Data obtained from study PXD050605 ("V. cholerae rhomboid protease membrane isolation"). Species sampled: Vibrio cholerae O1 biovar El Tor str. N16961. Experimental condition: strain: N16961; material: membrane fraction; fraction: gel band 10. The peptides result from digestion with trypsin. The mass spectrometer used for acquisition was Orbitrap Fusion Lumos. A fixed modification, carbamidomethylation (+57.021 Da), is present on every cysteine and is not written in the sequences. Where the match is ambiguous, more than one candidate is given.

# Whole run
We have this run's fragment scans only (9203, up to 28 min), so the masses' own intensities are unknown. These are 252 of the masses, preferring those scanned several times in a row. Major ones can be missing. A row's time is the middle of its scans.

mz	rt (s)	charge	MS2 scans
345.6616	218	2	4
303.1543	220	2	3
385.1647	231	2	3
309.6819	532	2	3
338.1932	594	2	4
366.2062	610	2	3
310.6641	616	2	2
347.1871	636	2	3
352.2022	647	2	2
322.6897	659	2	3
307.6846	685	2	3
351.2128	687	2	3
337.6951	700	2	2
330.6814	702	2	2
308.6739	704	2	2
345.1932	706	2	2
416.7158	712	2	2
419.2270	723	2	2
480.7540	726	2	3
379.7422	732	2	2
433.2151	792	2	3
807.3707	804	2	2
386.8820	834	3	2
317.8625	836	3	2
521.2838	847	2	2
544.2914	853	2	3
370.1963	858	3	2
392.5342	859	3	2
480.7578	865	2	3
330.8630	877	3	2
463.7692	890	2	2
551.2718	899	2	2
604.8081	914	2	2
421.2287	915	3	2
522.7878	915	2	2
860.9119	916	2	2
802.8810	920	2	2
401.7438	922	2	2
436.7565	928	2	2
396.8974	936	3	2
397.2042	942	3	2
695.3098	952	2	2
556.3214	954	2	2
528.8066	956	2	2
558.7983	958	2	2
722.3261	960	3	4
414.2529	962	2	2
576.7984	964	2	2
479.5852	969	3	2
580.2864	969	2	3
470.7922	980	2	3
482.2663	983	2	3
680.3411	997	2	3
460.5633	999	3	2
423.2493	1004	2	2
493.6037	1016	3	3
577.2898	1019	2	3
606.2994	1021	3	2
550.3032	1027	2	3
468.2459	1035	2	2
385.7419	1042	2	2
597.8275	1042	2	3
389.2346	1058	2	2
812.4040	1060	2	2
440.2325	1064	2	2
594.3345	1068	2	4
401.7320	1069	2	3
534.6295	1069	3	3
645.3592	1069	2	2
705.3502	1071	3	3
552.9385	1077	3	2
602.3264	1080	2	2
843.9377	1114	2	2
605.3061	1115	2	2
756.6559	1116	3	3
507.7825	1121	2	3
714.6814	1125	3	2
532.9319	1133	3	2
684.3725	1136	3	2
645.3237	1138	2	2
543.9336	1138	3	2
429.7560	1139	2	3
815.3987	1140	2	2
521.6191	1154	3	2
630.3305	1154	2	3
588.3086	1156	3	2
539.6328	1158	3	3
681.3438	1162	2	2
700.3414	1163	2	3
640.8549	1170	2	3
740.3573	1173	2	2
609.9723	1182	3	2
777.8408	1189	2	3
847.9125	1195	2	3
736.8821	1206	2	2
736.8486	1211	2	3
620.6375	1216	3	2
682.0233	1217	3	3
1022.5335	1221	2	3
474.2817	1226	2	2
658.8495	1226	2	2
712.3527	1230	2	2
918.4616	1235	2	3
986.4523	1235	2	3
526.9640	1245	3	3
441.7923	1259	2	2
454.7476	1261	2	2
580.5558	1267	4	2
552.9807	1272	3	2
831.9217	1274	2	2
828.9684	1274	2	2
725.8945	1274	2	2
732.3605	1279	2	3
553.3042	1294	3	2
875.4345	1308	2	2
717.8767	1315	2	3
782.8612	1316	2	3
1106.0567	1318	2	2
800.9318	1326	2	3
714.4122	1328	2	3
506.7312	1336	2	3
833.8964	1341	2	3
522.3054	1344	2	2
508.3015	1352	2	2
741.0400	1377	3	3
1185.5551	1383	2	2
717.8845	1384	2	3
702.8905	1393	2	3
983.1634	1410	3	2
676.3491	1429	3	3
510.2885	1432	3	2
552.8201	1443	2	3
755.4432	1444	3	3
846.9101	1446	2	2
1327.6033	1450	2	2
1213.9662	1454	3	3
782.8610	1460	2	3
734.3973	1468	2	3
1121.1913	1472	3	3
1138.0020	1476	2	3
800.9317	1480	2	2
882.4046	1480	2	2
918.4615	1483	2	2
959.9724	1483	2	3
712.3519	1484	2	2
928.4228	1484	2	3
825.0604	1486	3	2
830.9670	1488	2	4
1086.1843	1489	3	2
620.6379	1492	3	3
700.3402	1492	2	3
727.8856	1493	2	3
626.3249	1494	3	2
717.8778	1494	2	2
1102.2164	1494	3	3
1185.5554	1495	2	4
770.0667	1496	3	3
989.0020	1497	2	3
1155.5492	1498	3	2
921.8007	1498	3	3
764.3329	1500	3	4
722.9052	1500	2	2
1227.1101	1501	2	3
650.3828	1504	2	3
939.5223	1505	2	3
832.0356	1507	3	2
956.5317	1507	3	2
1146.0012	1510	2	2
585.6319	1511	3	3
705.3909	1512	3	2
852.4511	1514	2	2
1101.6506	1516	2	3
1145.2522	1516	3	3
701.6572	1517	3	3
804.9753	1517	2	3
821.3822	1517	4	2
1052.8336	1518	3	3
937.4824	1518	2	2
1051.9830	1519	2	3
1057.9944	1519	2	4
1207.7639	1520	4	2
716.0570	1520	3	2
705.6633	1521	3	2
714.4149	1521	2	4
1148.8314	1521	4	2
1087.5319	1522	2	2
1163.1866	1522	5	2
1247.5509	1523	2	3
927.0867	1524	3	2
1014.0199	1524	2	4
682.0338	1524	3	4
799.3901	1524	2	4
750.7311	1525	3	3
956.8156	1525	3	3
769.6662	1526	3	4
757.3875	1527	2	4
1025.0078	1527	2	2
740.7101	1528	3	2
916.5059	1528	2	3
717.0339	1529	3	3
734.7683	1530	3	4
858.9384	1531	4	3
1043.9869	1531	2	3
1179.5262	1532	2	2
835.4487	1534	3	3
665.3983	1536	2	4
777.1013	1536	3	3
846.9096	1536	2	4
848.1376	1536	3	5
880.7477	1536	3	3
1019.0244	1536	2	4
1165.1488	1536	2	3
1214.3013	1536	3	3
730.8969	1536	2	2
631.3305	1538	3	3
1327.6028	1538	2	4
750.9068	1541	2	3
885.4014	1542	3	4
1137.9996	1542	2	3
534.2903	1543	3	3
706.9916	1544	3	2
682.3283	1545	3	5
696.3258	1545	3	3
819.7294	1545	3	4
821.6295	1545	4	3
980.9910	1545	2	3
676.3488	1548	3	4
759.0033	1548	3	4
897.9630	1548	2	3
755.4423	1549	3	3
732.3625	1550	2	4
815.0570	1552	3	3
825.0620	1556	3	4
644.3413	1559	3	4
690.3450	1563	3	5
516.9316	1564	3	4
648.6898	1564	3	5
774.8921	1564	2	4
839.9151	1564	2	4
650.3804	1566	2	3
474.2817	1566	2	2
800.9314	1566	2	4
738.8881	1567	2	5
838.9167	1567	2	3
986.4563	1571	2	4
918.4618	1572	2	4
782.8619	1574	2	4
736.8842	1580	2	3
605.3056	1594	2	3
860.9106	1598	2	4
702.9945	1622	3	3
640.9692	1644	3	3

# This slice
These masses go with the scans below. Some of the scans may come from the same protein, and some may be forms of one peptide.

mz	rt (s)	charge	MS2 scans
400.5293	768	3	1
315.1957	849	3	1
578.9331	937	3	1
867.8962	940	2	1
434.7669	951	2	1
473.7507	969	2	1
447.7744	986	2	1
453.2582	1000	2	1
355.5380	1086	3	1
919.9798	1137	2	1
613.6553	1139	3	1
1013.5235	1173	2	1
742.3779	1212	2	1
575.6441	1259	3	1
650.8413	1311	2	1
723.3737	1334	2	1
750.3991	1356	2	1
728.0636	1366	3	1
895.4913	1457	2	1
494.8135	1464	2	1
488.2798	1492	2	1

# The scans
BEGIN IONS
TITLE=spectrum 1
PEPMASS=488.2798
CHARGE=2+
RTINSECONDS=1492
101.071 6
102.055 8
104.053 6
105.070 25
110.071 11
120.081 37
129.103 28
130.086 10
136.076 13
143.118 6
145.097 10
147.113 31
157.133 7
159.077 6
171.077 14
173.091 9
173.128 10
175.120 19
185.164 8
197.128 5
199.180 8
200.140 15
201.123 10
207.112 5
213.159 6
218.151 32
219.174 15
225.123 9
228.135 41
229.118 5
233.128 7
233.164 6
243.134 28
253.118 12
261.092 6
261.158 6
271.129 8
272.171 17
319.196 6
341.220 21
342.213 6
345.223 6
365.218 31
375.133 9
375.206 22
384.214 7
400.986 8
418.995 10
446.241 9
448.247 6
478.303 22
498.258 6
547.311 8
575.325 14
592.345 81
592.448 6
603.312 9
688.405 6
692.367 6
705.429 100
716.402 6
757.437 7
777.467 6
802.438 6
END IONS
Interpreted peaks: no assignments
Rank 1: no peptide assigned

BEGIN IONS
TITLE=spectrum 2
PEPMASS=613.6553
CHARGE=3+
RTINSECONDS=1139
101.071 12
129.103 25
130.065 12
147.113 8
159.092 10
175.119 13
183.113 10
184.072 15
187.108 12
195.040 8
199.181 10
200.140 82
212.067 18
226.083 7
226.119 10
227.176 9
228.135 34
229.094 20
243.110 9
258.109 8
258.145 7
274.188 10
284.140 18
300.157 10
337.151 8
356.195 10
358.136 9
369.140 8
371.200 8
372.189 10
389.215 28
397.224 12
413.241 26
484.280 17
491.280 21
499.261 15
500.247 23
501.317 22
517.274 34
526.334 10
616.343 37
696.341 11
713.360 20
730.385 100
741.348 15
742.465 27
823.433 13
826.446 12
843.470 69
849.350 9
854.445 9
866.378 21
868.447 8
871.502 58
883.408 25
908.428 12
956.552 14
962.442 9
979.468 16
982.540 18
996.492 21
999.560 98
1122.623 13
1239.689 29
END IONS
Interpreted peaks:
- y6, 730.385
- y7, 843.470
- y5, 616.343
- y4, 517.274
- y10, 1239.689
- y3, 389.215
- b7, 883.408
- y1-H2O, 129.103
- y4-NH3, 500.247
- b7-NH3, 866.378
- b8, 996.492
- y6-NH3, 713.360
- b2, 229.094
- b2-NH3, 212.067
- internal PW, 284.140
- b8-NH3, 979.468
- y4-H2O, 499.261
- y8, 956.552
- internal PWI, 397.224
- immonium Q, 101.071
- y7-NH3, 826.446
- immonium W, 159.092
- internal II-CO, 199.181
- y3-NH3, 372.189
- y14-NH3++, 854.445
- internal QN, 243.110
- internal II, 227.176
- b3, 358.136
- y1, 147.113
- y2-NH3, 258.145
Rank 1: NNENKPWIINVQNQK [high]
Protein: ParA family protein (VC_A1115, Q9KKJ2)
Probable second peptide in the scan: NIQEQINIVR [z=2] - y1 175.119, b2 228.135, y2 274.188, b3 356.195, y4 501.317, y7 871.502, y8 999.560

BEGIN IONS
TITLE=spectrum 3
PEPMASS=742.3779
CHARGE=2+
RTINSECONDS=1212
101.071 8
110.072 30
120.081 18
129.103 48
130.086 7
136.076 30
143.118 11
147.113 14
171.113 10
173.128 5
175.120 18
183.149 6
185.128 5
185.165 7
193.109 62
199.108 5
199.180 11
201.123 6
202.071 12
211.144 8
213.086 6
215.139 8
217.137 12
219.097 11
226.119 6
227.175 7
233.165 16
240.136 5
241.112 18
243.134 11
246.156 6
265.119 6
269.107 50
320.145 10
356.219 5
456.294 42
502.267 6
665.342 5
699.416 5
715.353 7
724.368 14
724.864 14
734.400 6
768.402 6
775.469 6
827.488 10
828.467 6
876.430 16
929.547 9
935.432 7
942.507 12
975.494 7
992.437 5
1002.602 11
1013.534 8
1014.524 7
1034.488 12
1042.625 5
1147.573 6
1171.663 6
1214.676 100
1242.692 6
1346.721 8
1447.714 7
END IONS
Interpreted peaks: no assignments
Rank 1: not identified

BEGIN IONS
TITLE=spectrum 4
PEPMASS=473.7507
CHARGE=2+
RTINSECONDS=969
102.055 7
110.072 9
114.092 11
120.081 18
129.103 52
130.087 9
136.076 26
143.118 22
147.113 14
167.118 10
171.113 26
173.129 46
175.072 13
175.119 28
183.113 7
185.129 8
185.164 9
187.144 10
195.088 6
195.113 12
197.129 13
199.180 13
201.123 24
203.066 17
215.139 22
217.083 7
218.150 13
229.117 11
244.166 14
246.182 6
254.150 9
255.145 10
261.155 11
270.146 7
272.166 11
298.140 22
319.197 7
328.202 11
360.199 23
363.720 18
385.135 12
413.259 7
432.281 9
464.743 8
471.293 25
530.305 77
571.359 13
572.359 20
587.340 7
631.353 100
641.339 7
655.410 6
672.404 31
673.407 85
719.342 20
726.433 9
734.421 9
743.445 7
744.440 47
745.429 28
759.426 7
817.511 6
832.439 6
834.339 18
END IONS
Interpreted peaks:
- y6, 631.353
- y5, 530.305
- y7, 744.440
- y1, 175.119
- y3, 360.199
- b3-H2O, 298.140
- y7-H2O++, 363.720
- b2, 203.066
- a2, 175.072
- y7-H2O, 726.433
- prec-H2O++, 464.743
Rank 1: DSLTGLANR [low]; DSLTGIANR [low]
The I/L forms fit the peaks equally well.
Protein: cyclic-guanylate-specific phosphodiesterase (VC_0658, Q9KU65)

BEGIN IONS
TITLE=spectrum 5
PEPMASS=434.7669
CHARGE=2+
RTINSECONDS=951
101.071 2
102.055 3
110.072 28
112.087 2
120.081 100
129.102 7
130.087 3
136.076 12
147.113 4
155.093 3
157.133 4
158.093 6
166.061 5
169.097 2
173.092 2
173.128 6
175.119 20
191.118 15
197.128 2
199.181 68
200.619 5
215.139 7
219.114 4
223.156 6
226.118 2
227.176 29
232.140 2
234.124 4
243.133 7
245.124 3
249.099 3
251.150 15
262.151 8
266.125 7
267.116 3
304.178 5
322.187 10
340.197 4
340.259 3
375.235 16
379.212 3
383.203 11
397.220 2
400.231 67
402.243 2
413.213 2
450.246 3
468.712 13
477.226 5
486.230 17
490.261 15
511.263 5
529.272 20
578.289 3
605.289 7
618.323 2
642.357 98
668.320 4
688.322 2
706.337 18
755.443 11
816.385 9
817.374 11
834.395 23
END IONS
Interpreted peaks:
- y6, 642.357
- a2, 199.181
- y4, 400.231
- b2, 227.176
- y5, 529.272
- y1, 175.119
- y7, 755.443
- y4-NH3, 383.203
- internal LE-CO, 215.139
- internal LE, 243.133
- y1-NH3, 158.093
- y5-H2O, 511.263
- y4++, 200.619
- immonium E, 102.055
- b3, 340.259
- immonium R-NH3, 112.087
- internal PA, 169.097
- y2, 232.140
- internal PAG, 226.118
Rank 1: IILEPAGR [high]
Protein: Putative mannose-1-phosphate guanylyltransferase (rfbA, Q07024)

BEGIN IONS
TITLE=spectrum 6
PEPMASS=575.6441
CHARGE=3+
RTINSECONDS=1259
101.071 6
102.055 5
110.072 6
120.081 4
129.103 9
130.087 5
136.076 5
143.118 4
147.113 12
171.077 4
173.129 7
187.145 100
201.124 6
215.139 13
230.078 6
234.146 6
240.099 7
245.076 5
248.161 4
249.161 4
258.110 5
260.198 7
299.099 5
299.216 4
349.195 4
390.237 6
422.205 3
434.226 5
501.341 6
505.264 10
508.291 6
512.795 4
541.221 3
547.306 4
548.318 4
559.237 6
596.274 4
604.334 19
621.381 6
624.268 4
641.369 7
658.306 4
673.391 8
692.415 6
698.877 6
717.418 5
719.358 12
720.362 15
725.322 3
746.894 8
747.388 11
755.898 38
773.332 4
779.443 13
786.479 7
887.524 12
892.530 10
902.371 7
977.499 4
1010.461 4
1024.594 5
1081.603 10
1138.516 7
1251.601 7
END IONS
Interpreted peaks:
- y3++, 187.145
- y14++, 755.898
- b2, 215.139
- y8, 887.524
- y1, 147.113
- y14-NH3++, 747.388
- y10, 1081.603
- y1-H2O, 129.103
- y6, 673.391
- y14-H2O++, 746.894
- internal SL-CO, 173.129
- y2, 260.198
- y12++, 641.369
- y7, 786.479
- internal ND, 230.078
- internal SL, 201.124
- immonium Q, 101.071
- y13++, 698.877
- immonium H, 110.072
- y4, 501.341
- y1-NH3, 130.087
- y9++, 512.795
Rank 1: TINDSLGHTIGDQLIK [high]
Protein: cyclic-guanylate-specific phosphodiesterase (VC_0658, Q9KU65)
Probable second peptide in the scan: EQLSALYLGR [z=2] - b2 258.110, y4 508.291, y6 692.415, y7 779.443, y8 892.530

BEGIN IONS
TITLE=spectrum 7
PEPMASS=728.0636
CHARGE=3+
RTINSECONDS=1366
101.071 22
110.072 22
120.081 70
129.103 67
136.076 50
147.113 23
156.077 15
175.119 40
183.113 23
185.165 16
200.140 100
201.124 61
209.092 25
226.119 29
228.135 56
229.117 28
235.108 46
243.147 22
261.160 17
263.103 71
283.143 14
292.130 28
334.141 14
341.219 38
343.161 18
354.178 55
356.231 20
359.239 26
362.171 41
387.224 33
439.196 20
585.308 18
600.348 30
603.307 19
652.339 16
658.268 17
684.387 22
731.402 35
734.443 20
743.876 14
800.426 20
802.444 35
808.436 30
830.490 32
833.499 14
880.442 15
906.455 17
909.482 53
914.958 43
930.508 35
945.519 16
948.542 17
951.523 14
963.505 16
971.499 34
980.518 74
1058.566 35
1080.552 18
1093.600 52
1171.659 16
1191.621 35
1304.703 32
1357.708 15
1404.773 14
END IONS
Interpreted peaks:
- a2, 200.140
- immonium F, 120.081
- y1-H2O, 129.103
- b2, 228.135
- immonium Y, 136.076
- b3, 341.219
- y11, 1191.621
- y12, 1304.703
- y1, 147.113
- immonium Q, 101.071
- y7, 734.443
- internal FYQ, 439.196
- y9, 948.542
Rank 1: NLLFYQVINEDVGTTTVKK [fairly high]
Protein: DUF3696 domain-containing protein (VC_A0200, Q9KMW6)

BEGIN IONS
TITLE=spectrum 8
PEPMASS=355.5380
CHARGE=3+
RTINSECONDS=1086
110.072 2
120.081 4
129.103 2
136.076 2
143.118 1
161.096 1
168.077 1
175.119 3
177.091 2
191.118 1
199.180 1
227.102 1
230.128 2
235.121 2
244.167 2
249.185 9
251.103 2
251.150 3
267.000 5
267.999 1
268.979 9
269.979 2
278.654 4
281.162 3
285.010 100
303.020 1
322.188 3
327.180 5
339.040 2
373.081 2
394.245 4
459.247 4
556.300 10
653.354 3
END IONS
Interpreted peaks:
- y4, 556.300
- y5++, 327.180
- immonium F, 120.081
- y4++, 278.654
- b4-H2O, 394.245
- y3, 459.247
- y1, 175.119
- y5, 653.354
- y2, 322.188
- b3-H2O, 281.162
- immonium H, 110.072
- y3++, 230.128
- b2-H2O, 168.077
Rank 1: QGILPPHFR [high]
Protein: cyclic-guanylate-specific phosphodiesterase (VC_0658, Q9KU65)

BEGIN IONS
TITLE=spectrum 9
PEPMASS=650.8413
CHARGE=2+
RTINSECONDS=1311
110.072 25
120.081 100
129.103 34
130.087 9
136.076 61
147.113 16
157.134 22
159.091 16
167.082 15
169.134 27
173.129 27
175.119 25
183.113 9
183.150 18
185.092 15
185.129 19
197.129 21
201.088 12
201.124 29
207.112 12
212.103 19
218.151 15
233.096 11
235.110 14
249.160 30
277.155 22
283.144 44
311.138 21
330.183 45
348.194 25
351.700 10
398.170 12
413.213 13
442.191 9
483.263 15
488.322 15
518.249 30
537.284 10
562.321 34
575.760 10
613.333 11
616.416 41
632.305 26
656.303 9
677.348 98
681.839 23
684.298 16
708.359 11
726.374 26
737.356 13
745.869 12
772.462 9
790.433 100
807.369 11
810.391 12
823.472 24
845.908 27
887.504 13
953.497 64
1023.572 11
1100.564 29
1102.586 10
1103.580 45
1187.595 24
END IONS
Interpreted peaks:
- immonium F, 120.081
- y8, 790.433
- y7, 677.348
- y9, 953.497
- immonium Y, 136.076
- b3-H2O, 330.183
- internal FY-CO, 283.144
- y6, 562.321
- y1-H2O, 129.103
- internal YI-CO, 249.160
- b2, 201.124
- y10, 1100.564
- a2, 173.129
- b3, 348.194
- y11, 1187.595
- internal YI, 277.155
- internal IA-CO, 157.134
- internal FY, 311.138
- internal IA, 185.129
- y1, 147.113
- y2, 218.151
- internal SF, 235.110
- internal SF-CO, 207.112
- internal SFY, 398.170
- b2-H2O, 183.113
- y1-NH3, 130.087
Rank 1: LSFYIDGSSIAK [high]
Protein: cyclic-guanylate-specific phosphodiesterase (VC_0658, Q9KU65)

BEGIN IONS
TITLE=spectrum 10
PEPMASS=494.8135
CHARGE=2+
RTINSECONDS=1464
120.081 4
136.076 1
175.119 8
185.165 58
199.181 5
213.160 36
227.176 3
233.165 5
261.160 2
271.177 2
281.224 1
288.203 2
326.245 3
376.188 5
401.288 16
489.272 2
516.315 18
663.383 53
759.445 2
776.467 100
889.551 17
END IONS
Interpreted peaks:
- y6, 776.467
- a2, 185.165
- y5, 663.383
- b2, 213.160
- y4, 516.315
- y7, 889.551
- y3, 401.288
- y1, 175.119
- internal LL-CO, 199.181
- internal LF-CO, 233.165
- internal LFD, 376.188
- immonium F, 120.081
- b3, 326.245
- internal LL, 227.176
- y2-NH3, 271.177
- y2, 288.203
- internal LLFD, 489.272
- internal LF, 261.160
- y6-NH3, 759.445
Rank 1: VLLFDLLR [high]
Protein: cyclic-guanylate-specific phosphodiesterase (VC_0658, Q9KU65)

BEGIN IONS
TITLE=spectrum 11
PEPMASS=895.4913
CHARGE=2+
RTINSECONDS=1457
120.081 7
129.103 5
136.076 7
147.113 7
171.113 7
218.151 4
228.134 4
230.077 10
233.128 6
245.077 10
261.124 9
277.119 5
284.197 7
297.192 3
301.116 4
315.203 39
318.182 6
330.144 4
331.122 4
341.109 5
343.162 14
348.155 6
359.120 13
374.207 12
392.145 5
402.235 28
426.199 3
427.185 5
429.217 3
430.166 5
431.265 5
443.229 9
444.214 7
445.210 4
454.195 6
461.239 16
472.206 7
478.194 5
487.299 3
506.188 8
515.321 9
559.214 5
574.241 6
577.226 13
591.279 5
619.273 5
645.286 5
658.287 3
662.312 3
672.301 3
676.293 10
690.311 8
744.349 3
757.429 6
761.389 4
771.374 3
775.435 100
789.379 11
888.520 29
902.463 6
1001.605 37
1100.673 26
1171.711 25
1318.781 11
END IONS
Interpreted peaks:
- y7, 775.435
- y3, 315.203
- y9, 1001.605
- y8, 888.520
- y4, 402.235
- y10, 1100.673
- y11, 1171.711
- internal PYLS, 461.239
- b4, 343.162
- internal GGDE, 359.120
- internal IPY, 374.207
- b8, 789.379
- y12, 1318.781
- internal GGD, 230.077
- internal DE, 245.077
- y5, 515.321
- internal PY, 261.124
- b7, 690.311
- b2, 171.113
- immonium Y, 136.076
- y1, 147.113
- b5, 472.206
- immonium F, 120.081
- internal AVL, 284.197
- b5-H2O, 454.195
- internal EFA, 348.155
- internal FAV, 318.182
- b9, 902.463
- y7-H2O, 757.429
- internal PY-CO, 233.128
- internal FAVL, 431.265
- a6, 591.279
- b6, 619.273
- internal DEF, 392.145
- internal EF, 277.119
- y1-H2O, 129.103
- y2, 218.151
- b3, 228.134
- internal EFA-H2O, 330.144
- a8, 761.389
- y3-H2O, 297.192
- a7, 662.312
- b7-H2O, 672.301
- b8-H2O, 771.374
Rank 1: IGGDEFAVLIPYLSPAK [high]
Protein: cyclic-guanylate-specific phosphodiesterase (VC_0658, Q9KU65)

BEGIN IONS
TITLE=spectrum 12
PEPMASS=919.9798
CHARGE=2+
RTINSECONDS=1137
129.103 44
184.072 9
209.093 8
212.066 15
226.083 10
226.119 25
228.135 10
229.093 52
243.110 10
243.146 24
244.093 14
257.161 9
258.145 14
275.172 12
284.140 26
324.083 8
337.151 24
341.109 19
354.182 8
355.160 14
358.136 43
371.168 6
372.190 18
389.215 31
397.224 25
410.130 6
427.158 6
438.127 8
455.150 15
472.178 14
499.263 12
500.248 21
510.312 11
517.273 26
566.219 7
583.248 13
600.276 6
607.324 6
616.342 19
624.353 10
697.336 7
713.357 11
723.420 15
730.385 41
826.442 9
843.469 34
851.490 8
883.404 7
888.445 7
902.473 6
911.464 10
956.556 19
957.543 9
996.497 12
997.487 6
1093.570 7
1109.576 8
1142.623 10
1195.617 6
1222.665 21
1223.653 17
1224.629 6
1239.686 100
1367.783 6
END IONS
The same neutral mass as scan 2, in a different charge state and at about the same time. The peaks in common include scan 2's b8, y3, y4, y5, y6, y7, y8 and y10.
Interpreted peaks:
- y10, 1239.686
- b2, 229.093
- y1-H2O, 129.103
- b3, 358.136
- y6, 730.385
- y7, 843.469
- y3, 389.215
- internal PW, 284.140
- y4, 517.273
- internal PWI, 397.224
- internal NK, 243.146
- y10-NH3, 1222.665
- y4-NH3, 500.248
- y8, 956.556
- b3-NH3, 341.109
- y5, 616.342
- y3-NH3, 372.190
- b4-NH3, 455.150
- b2-NH3, 212.066
- internal PWIINV, 723.420
- y2-NH3, 258.145
- b4, 472.178
- internal NE, 244.093
- b5-NH3, 583.248
- y2, 275.172
- b8, 996.497
- y4-H2O, 499.263
- y6-NH3, 713.357
- internal PWII, 510.312
- internal NE-H2O, 226.083
- internal QN, 243.110
- internal IN, 228.135
- internal PWIIN, 624.353
- prec-NH3++, 911.464
- y9, 1142.623
- y7-NH3, 826.442
- y2-H2O, 257.161
- b9, 1109.576
- b7, 883.404
- y11, 1367.783
- b5, 600.276
- internal QNQ, 371.168
Rank 1: NNENKPWIINVQNQK [high]
Protein: ParA family protein (VC_A1115, Q9KKJ2)

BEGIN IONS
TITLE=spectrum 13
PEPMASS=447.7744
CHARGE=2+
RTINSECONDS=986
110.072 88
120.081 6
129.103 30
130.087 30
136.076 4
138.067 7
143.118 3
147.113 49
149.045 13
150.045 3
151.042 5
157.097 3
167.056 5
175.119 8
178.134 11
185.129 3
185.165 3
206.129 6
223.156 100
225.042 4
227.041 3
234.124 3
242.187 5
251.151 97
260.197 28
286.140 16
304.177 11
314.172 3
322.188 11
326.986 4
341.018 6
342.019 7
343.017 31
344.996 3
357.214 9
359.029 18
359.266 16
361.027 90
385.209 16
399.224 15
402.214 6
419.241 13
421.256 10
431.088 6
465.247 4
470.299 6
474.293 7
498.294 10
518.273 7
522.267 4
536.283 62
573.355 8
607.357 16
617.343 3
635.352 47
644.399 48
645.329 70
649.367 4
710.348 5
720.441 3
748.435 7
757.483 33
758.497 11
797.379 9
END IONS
Interpreted peaks:
- a2, 223.156
- b2, 251.151
- immonium H, 110.072
- b5, 536.283
- y1, 147.113
- y6, 644.399
- b6, 635.352
- y7, 757.483
- y1-H2O, 129.103
- y1-NH3, 130.087
- y2, 260.197
- y3, 359.266
- internal AVDV, 385.209
- internal AVD, 286.140
- a6, 607.357
- internal LAVD, 399.224
- b3, 322.188
- b3-H2O, 304.177
- b4, 421.256
- y5, 573.355
- y4, 474.293
- b7, 748.435
- b5-H2O, 518.273
- y2-H2O, 242.187
- a7, 720.441
- b6-H2O, 617.343
- internal LA, 185.129
- internal VDV, 314.172
Rank 1: HLAVDVLK [high]
Protein: cyclic-guanylate-specific phosphodiesterase (VC_0658, Q9KU65)

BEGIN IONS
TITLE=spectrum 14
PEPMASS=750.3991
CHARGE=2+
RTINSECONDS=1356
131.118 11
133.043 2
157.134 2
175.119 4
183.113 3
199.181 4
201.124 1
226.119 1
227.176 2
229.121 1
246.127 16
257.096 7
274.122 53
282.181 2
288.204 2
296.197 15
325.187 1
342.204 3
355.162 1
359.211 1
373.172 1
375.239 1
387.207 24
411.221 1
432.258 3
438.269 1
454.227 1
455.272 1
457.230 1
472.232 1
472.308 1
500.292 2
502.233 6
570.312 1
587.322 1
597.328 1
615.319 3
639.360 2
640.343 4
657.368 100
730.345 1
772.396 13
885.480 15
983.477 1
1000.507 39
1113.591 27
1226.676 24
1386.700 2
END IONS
Interpreted peaks:
- y6, 657.368
- b2, 274.122
- y9, 1000.507
- y10, 1113.591
- y11, 1226.676
- b3, 387.207
- a2, 246.127
- y8, 885.480
- y7, 772.396
- internal CLID, 502.233
- internal LI-CO, 199.181
- y6-NH3, 640.343
- y1, 175.119
- internal LID, 342.204
- internal SL-H2O, 183.113
- y4, 432.258
- b5, 615.319
- y6-H2O, 639.360
- y12, 1386.700
- internal LI, 227.176
- b4, 500.292
- immonium C(cam), 133.043
- y2, 288.204
- a3, 359.211
- internal IDLD, 457.230
- internal SL, 201.124
- internal ID, 229.121
- y9-NH3, 983.477
- y3, 375.239
- internal LDPQ, 454.227
- a5, 587.322
- internal PQ, 226.119
Rank 1: ICLIDLDPQGSLR [high]
Protein: ParA family protein (VC_A1115, Q9KKJ2)

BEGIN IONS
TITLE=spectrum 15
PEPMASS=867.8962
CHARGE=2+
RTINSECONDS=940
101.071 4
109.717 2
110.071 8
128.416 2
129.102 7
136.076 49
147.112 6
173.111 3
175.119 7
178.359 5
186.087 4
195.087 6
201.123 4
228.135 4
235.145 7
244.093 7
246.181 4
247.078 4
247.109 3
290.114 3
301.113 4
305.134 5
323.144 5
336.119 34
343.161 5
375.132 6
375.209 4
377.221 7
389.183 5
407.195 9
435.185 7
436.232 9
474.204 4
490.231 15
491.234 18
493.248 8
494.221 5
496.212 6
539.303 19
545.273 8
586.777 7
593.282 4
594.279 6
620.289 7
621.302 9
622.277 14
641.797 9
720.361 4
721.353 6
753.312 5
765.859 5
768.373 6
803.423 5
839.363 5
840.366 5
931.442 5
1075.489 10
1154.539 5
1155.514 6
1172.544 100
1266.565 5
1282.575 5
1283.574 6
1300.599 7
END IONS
Interpreted peaks:
- y10, 1172.544
- immonium Y, 136.076
- b3, 336.119
- y4, 539.303
- y9, 1075.489
- a4, 407.195
- y11-H2O++, 641.797
- immonium H, 110.071
- y10++, 586.777
- y1, 175.119
- b4, 435.185
- y11, 1300.599
- y10-NH3, 1155.514
- y6, 768.373
- y11-NH3, 1283.574
- y7, 931.442
- y10-H2O, 1154.539
- internal NDL, 343.161
- immonium Q, 101.071
- internal VQ, 228.135
Rank 1: GDYVQPGSYNDLHNR [high]
Protein: DUF3696 domain-containing protein (VC_A0200, Q9KMW6)

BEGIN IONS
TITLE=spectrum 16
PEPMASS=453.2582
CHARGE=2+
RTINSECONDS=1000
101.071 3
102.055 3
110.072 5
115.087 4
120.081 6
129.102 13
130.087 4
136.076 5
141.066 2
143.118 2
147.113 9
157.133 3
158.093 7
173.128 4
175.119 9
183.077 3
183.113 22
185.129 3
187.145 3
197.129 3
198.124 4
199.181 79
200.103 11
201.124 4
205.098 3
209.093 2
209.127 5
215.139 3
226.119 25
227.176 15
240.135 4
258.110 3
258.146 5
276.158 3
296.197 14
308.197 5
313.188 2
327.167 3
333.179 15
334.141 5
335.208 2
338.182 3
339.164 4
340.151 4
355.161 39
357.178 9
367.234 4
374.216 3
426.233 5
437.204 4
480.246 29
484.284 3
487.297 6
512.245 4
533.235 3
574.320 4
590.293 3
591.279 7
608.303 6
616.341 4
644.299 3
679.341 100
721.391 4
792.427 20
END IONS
Interpreted peaks:
- y6, 679.341
- a2, 199.181
- y4, 480.246
- y7, 792.427
- y3, 333.179
- b2, 227.176
- y1-H2O, 129.102
- internal AQ, 200.103
- y1, 147.113
- y5-NH3, 591.279
- immonium F, 120.081
- y5, 608.303
- internal FGE, 334.141
- y2-H2O, 258.146
- y1-NH3, 130.087
- immonium Q, 101.071
- immonium E, 102.055
- y2, 276.158
- internal IA, 185.129
- y5-H2O, 590.293
- internal IA-CO, 157.133
- internal FG, 205.098
- internal IAQ, 313.188
Rank 1: LIAQFGEK [high]
Protein: Penicillin-binding protein 1A (mrcA, Q9KNU5)

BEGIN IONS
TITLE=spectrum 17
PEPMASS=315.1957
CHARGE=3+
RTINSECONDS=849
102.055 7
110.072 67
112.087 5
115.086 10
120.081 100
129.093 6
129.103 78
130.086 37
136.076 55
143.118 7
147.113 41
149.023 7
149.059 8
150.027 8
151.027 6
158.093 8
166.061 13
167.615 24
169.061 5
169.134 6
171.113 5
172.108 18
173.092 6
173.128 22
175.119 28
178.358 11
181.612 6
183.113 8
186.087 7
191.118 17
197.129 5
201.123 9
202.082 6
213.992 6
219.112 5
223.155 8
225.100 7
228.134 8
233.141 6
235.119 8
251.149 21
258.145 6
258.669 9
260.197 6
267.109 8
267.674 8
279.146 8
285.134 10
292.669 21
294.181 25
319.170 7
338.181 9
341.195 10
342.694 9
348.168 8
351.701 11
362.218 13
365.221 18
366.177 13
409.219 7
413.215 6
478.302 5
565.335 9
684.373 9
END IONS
Interpreted peaks:
- immonium F, 120.081
- y1-H2O, 129.103
- immonium H, 110.072
- y1, 147.113
- y1-NH3, 130.086
- y2, 294.181
- y3, 365.221
- b3-NH3, 362.218
- y6++, 351.701
- y6-H2O++, 342.694
- y5, 565.335
- y6-H2O, 684.373
- internal IHS, 338.181
- y3++, 183.113
- internal HSLA, 409.219
- b3-NH3++, 181.612
- y4, 478.302
Rank 1: KIHSLAFK [high]
Protein: cyclic-guanylate-specific phosphodiesterase (VC_0658, Q9KU65)

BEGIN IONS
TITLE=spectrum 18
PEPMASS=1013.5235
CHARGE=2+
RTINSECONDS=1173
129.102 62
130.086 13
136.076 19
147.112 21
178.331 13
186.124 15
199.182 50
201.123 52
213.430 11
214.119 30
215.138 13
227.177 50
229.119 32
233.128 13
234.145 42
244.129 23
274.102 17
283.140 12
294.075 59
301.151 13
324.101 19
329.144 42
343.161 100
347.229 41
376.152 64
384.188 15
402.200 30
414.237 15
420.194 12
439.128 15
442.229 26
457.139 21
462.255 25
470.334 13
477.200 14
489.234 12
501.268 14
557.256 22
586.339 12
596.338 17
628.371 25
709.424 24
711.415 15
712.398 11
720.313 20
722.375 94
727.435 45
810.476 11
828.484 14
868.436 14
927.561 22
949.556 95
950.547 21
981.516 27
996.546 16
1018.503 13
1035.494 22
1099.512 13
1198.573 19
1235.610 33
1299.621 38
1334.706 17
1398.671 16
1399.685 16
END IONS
Interpreted peaks:
- y6, 722.375
- internal VEM(ox), 376.152
- y1-H2O, 129.102
- a2, 199.182
- b2, 227.177
- b7, 727.435
- y2, 234.145
- y3, 347.229
- y11, 1299.621
- internal TGDK, 402.200
- y4, 462.255
- b6, 628.371
- b7-H2O, 709.424
- b9, 927.561
- y1, 147.112
- y10, 1198.573
- immonium Y, 136.076
- internal TGD, 274.102
- y12 isotope, 1399.685
- y12, 1398.671
- internal TVEM(ox), 477.200
- b8, 828.484
- internal GDK, 301.151
- y9, 1099.512
- y1-NH3, 130.086
- internal PYDL, 489.234
- b8-H2O, 810.476
Rank 1: ILTGDKVTVEM(ox)TPYDLSK [high]
Protein: Translation initiation factor IF-1 (infA, P65128)

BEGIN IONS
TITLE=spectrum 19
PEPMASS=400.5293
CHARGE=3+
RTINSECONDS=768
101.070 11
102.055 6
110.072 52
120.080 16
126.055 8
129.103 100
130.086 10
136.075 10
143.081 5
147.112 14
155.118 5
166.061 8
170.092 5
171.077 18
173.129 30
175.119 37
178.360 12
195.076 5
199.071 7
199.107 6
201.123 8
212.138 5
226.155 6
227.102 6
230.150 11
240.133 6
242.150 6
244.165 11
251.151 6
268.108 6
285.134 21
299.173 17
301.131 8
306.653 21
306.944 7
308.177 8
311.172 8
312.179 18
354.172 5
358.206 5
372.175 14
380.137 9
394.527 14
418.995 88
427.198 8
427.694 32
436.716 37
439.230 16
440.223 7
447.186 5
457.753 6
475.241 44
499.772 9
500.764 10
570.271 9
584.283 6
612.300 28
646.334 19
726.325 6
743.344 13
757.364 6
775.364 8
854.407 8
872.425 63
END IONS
Interpreted peaks:
- immonium H, 110.072
- y3, 475.241
- y1, 175.119
- y6-NH3++, 427.694
- y4, 612.300
- y4++, 306.653
- y2, 312.179
- b4-H2O, 439.230
- y5++, 372.175
- prec-H2O+++, 394.527
- y5, 743.344
- a1, 101.070
- immonium Y, 136.075
- b5-H2O, 570.271
- b3-H2O, 311.172
- b2-NH3, 199.071
- y5-NH3, 726.325
- b6-H2O++, 354.172
Rank 1: QSLQMHYHR [high]
Protein: Putative mannose-1-phosphate guanylyltransferase (rfbA, Q07024)

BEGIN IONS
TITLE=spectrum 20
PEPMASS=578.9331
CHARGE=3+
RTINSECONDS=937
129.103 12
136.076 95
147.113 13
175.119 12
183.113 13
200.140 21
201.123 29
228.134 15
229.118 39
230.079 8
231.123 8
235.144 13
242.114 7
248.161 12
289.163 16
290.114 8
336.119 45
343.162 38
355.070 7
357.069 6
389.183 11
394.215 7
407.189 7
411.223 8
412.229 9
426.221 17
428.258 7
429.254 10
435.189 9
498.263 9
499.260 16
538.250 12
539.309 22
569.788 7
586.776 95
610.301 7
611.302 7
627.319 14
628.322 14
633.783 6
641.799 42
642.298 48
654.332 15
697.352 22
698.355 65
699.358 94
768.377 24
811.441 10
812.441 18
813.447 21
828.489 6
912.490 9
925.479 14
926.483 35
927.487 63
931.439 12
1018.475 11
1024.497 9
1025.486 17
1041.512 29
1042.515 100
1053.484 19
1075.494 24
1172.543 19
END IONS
Same neutral mass as scan 15, at another charge and at about the same time. Recurring here: scan 15's b4, y1, y4, y6, y7, y9, y10 and y10++.
Interpreted peaks:
- immonium Y, 136.076
- y10++, 586.776
- y11-H2O++ isotope, 642.298
- b3, 336.119
- y11-H2O++, 641.799
- internal NDL, 343.162
- y9, 1075.494
- y6, 768.377
- y4, 539.309
- y10, 1172.543
- y3, 426.221
- y2, 289.163
- y5, 654.332
- y9++, 538.250
- y7, 931.439
- y1, 175.119
- y8, 1018.475
- b4, 435.189
- internal PGS, 242.114
Rank 1: GDYVQPGSYNDLHNR [high]
Protein: DUF3696 domain-containing protein (VC_A0200, Q9KMW6)

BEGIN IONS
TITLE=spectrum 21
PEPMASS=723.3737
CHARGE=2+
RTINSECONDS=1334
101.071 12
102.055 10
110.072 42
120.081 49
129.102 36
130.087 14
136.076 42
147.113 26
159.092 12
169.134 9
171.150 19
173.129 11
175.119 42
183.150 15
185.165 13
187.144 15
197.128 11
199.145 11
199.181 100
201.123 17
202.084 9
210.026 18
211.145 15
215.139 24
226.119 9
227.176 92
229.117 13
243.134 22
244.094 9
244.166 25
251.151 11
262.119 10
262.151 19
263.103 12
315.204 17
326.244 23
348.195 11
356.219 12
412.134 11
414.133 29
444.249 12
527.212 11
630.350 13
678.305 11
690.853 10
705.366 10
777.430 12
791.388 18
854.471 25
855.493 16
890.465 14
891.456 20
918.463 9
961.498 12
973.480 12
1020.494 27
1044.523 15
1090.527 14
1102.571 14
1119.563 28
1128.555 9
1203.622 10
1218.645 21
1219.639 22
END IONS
Interpreted peaks:
- y1, 175.119
- a2, 215.139
- b2, 243.134
- y2, 262.151
- y7, 791.388
- y10, 1090.527
- y8, 890.465
- y9, 961.498
- b3, 356.219
- y6, 678.305
- a1, 102.055
- y11, 1203.622
Rank 1: ELIEAVIATEDSR [fairly high]
Protein: Penicillin-binding protein 1A (mrcA, Q9KNU5)
Probable second peptide in the scan: LIVVENFSVEAPK [z=2] - y1 147.113, b2 227.176, y2 244.166, y3 315.204, b3 326.244, y4 444.249, y6 630.350, y8 891.456, y9 1020.494, y10 1119.563, y11 1218.645

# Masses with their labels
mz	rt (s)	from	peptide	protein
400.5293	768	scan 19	QSLQMHYHR	rfbA
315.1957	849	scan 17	KIHSLAFK	cyclic-guanylate-specific phosphodiesterase (Q9KU65)
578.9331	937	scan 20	GDYVQPGSYNDLHNR	DUF3696 domain-containing protein (Q9KMW6)
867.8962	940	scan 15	GDYVQPGSYNDLHNR	DUF3696 domain-containing protein (Q9KMW6)
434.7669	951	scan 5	IILEPAGR	rfbA
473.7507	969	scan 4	DSLTGLANR (I or L uncertain)	cyclic-guanylate-specific phosphodiesterase (Q9KU65)
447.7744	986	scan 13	HLAVDVLK	cyclic-guanylate-specific phosphodiesterase (Q9KU65)
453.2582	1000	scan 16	LIAQFGEK	mrcA
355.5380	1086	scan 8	QGILPPHFR	cyclic-guanylate-specific phosphodiesterase (Q9KU65)
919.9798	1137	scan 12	NNENKPWIINVQNQK	ParA family protein (Q9KKJ2)
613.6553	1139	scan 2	NNENKPWIINVQNQK	ParA family protein (Q9KKJ2)
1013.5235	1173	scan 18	ILTGDKVTVEM(ox)TPYDLSK	infA
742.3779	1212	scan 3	unassigned	-
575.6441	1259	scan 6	TINDSLGHTIGDQLIK	cyclic-guanylate-specific phosphodiesterase (Q9KU65)
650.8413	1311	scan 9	LSFYIDGSSIAK	cyclic-guanylate-specific phosphodiesterase (Q9KU65)
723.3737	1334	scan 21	ELIEAVIATEDSR	mrcA
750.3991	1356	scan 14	ICLIDLDPQGSLR	ParA family protein (Q9KKJ2)
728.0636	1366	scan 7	NLLFYQVINEDVGTTTVKK	DUF3696 domain-containing protein (Q9KMW6)
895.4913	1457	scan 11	IGGDEFAVLIPYLSPAK	cyclic-guanylate-specific phosphodiesterase (Q9KU65)
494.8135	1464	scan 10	VLLFDLLR	cyclic-guanylate-specific phosphodiesterase (Q9KU65)
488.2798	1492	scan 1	unassigned	-

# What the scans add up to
- Scans 2, 12 and 14: 2 peptides of ParA family protein (VC_A1115, Q9KKJ2). These scans cover residues 105-119 and 145-157 of its 407 residues.
- Scans 4, 6, 8, 9, 10, 11, 13 and 17: 8 peptides of cyclic-guanylate-specific phosphodiesterase (VC_0658, Q9KU65). These scans cover residues 6-13, 142-153, 162-169, 245-253, 286-301, 320-336, 496-504 and 585-592 of its 685 residues.
- Scans 5 and 19: 2 peptides of Putative mannose-1-phosphate guanylyltransferase (rfbA, Q07024). These scans cover residues 79-86 and 389-397 of its 465 residues.
- Scans 7, 15 and 20: 2 peptides of DUF3696 domain-containing protein (VC_A0200, Q9KMW6). These scans cover residues 57-71 and 323-341 of its 374 residues.
- Scans 16 and 21: 2 peptides of Penicillin-binding protein 1A (mrcA, Q9KNU5). These scans cover residues 57-64 and 77-89 of its 825 residues.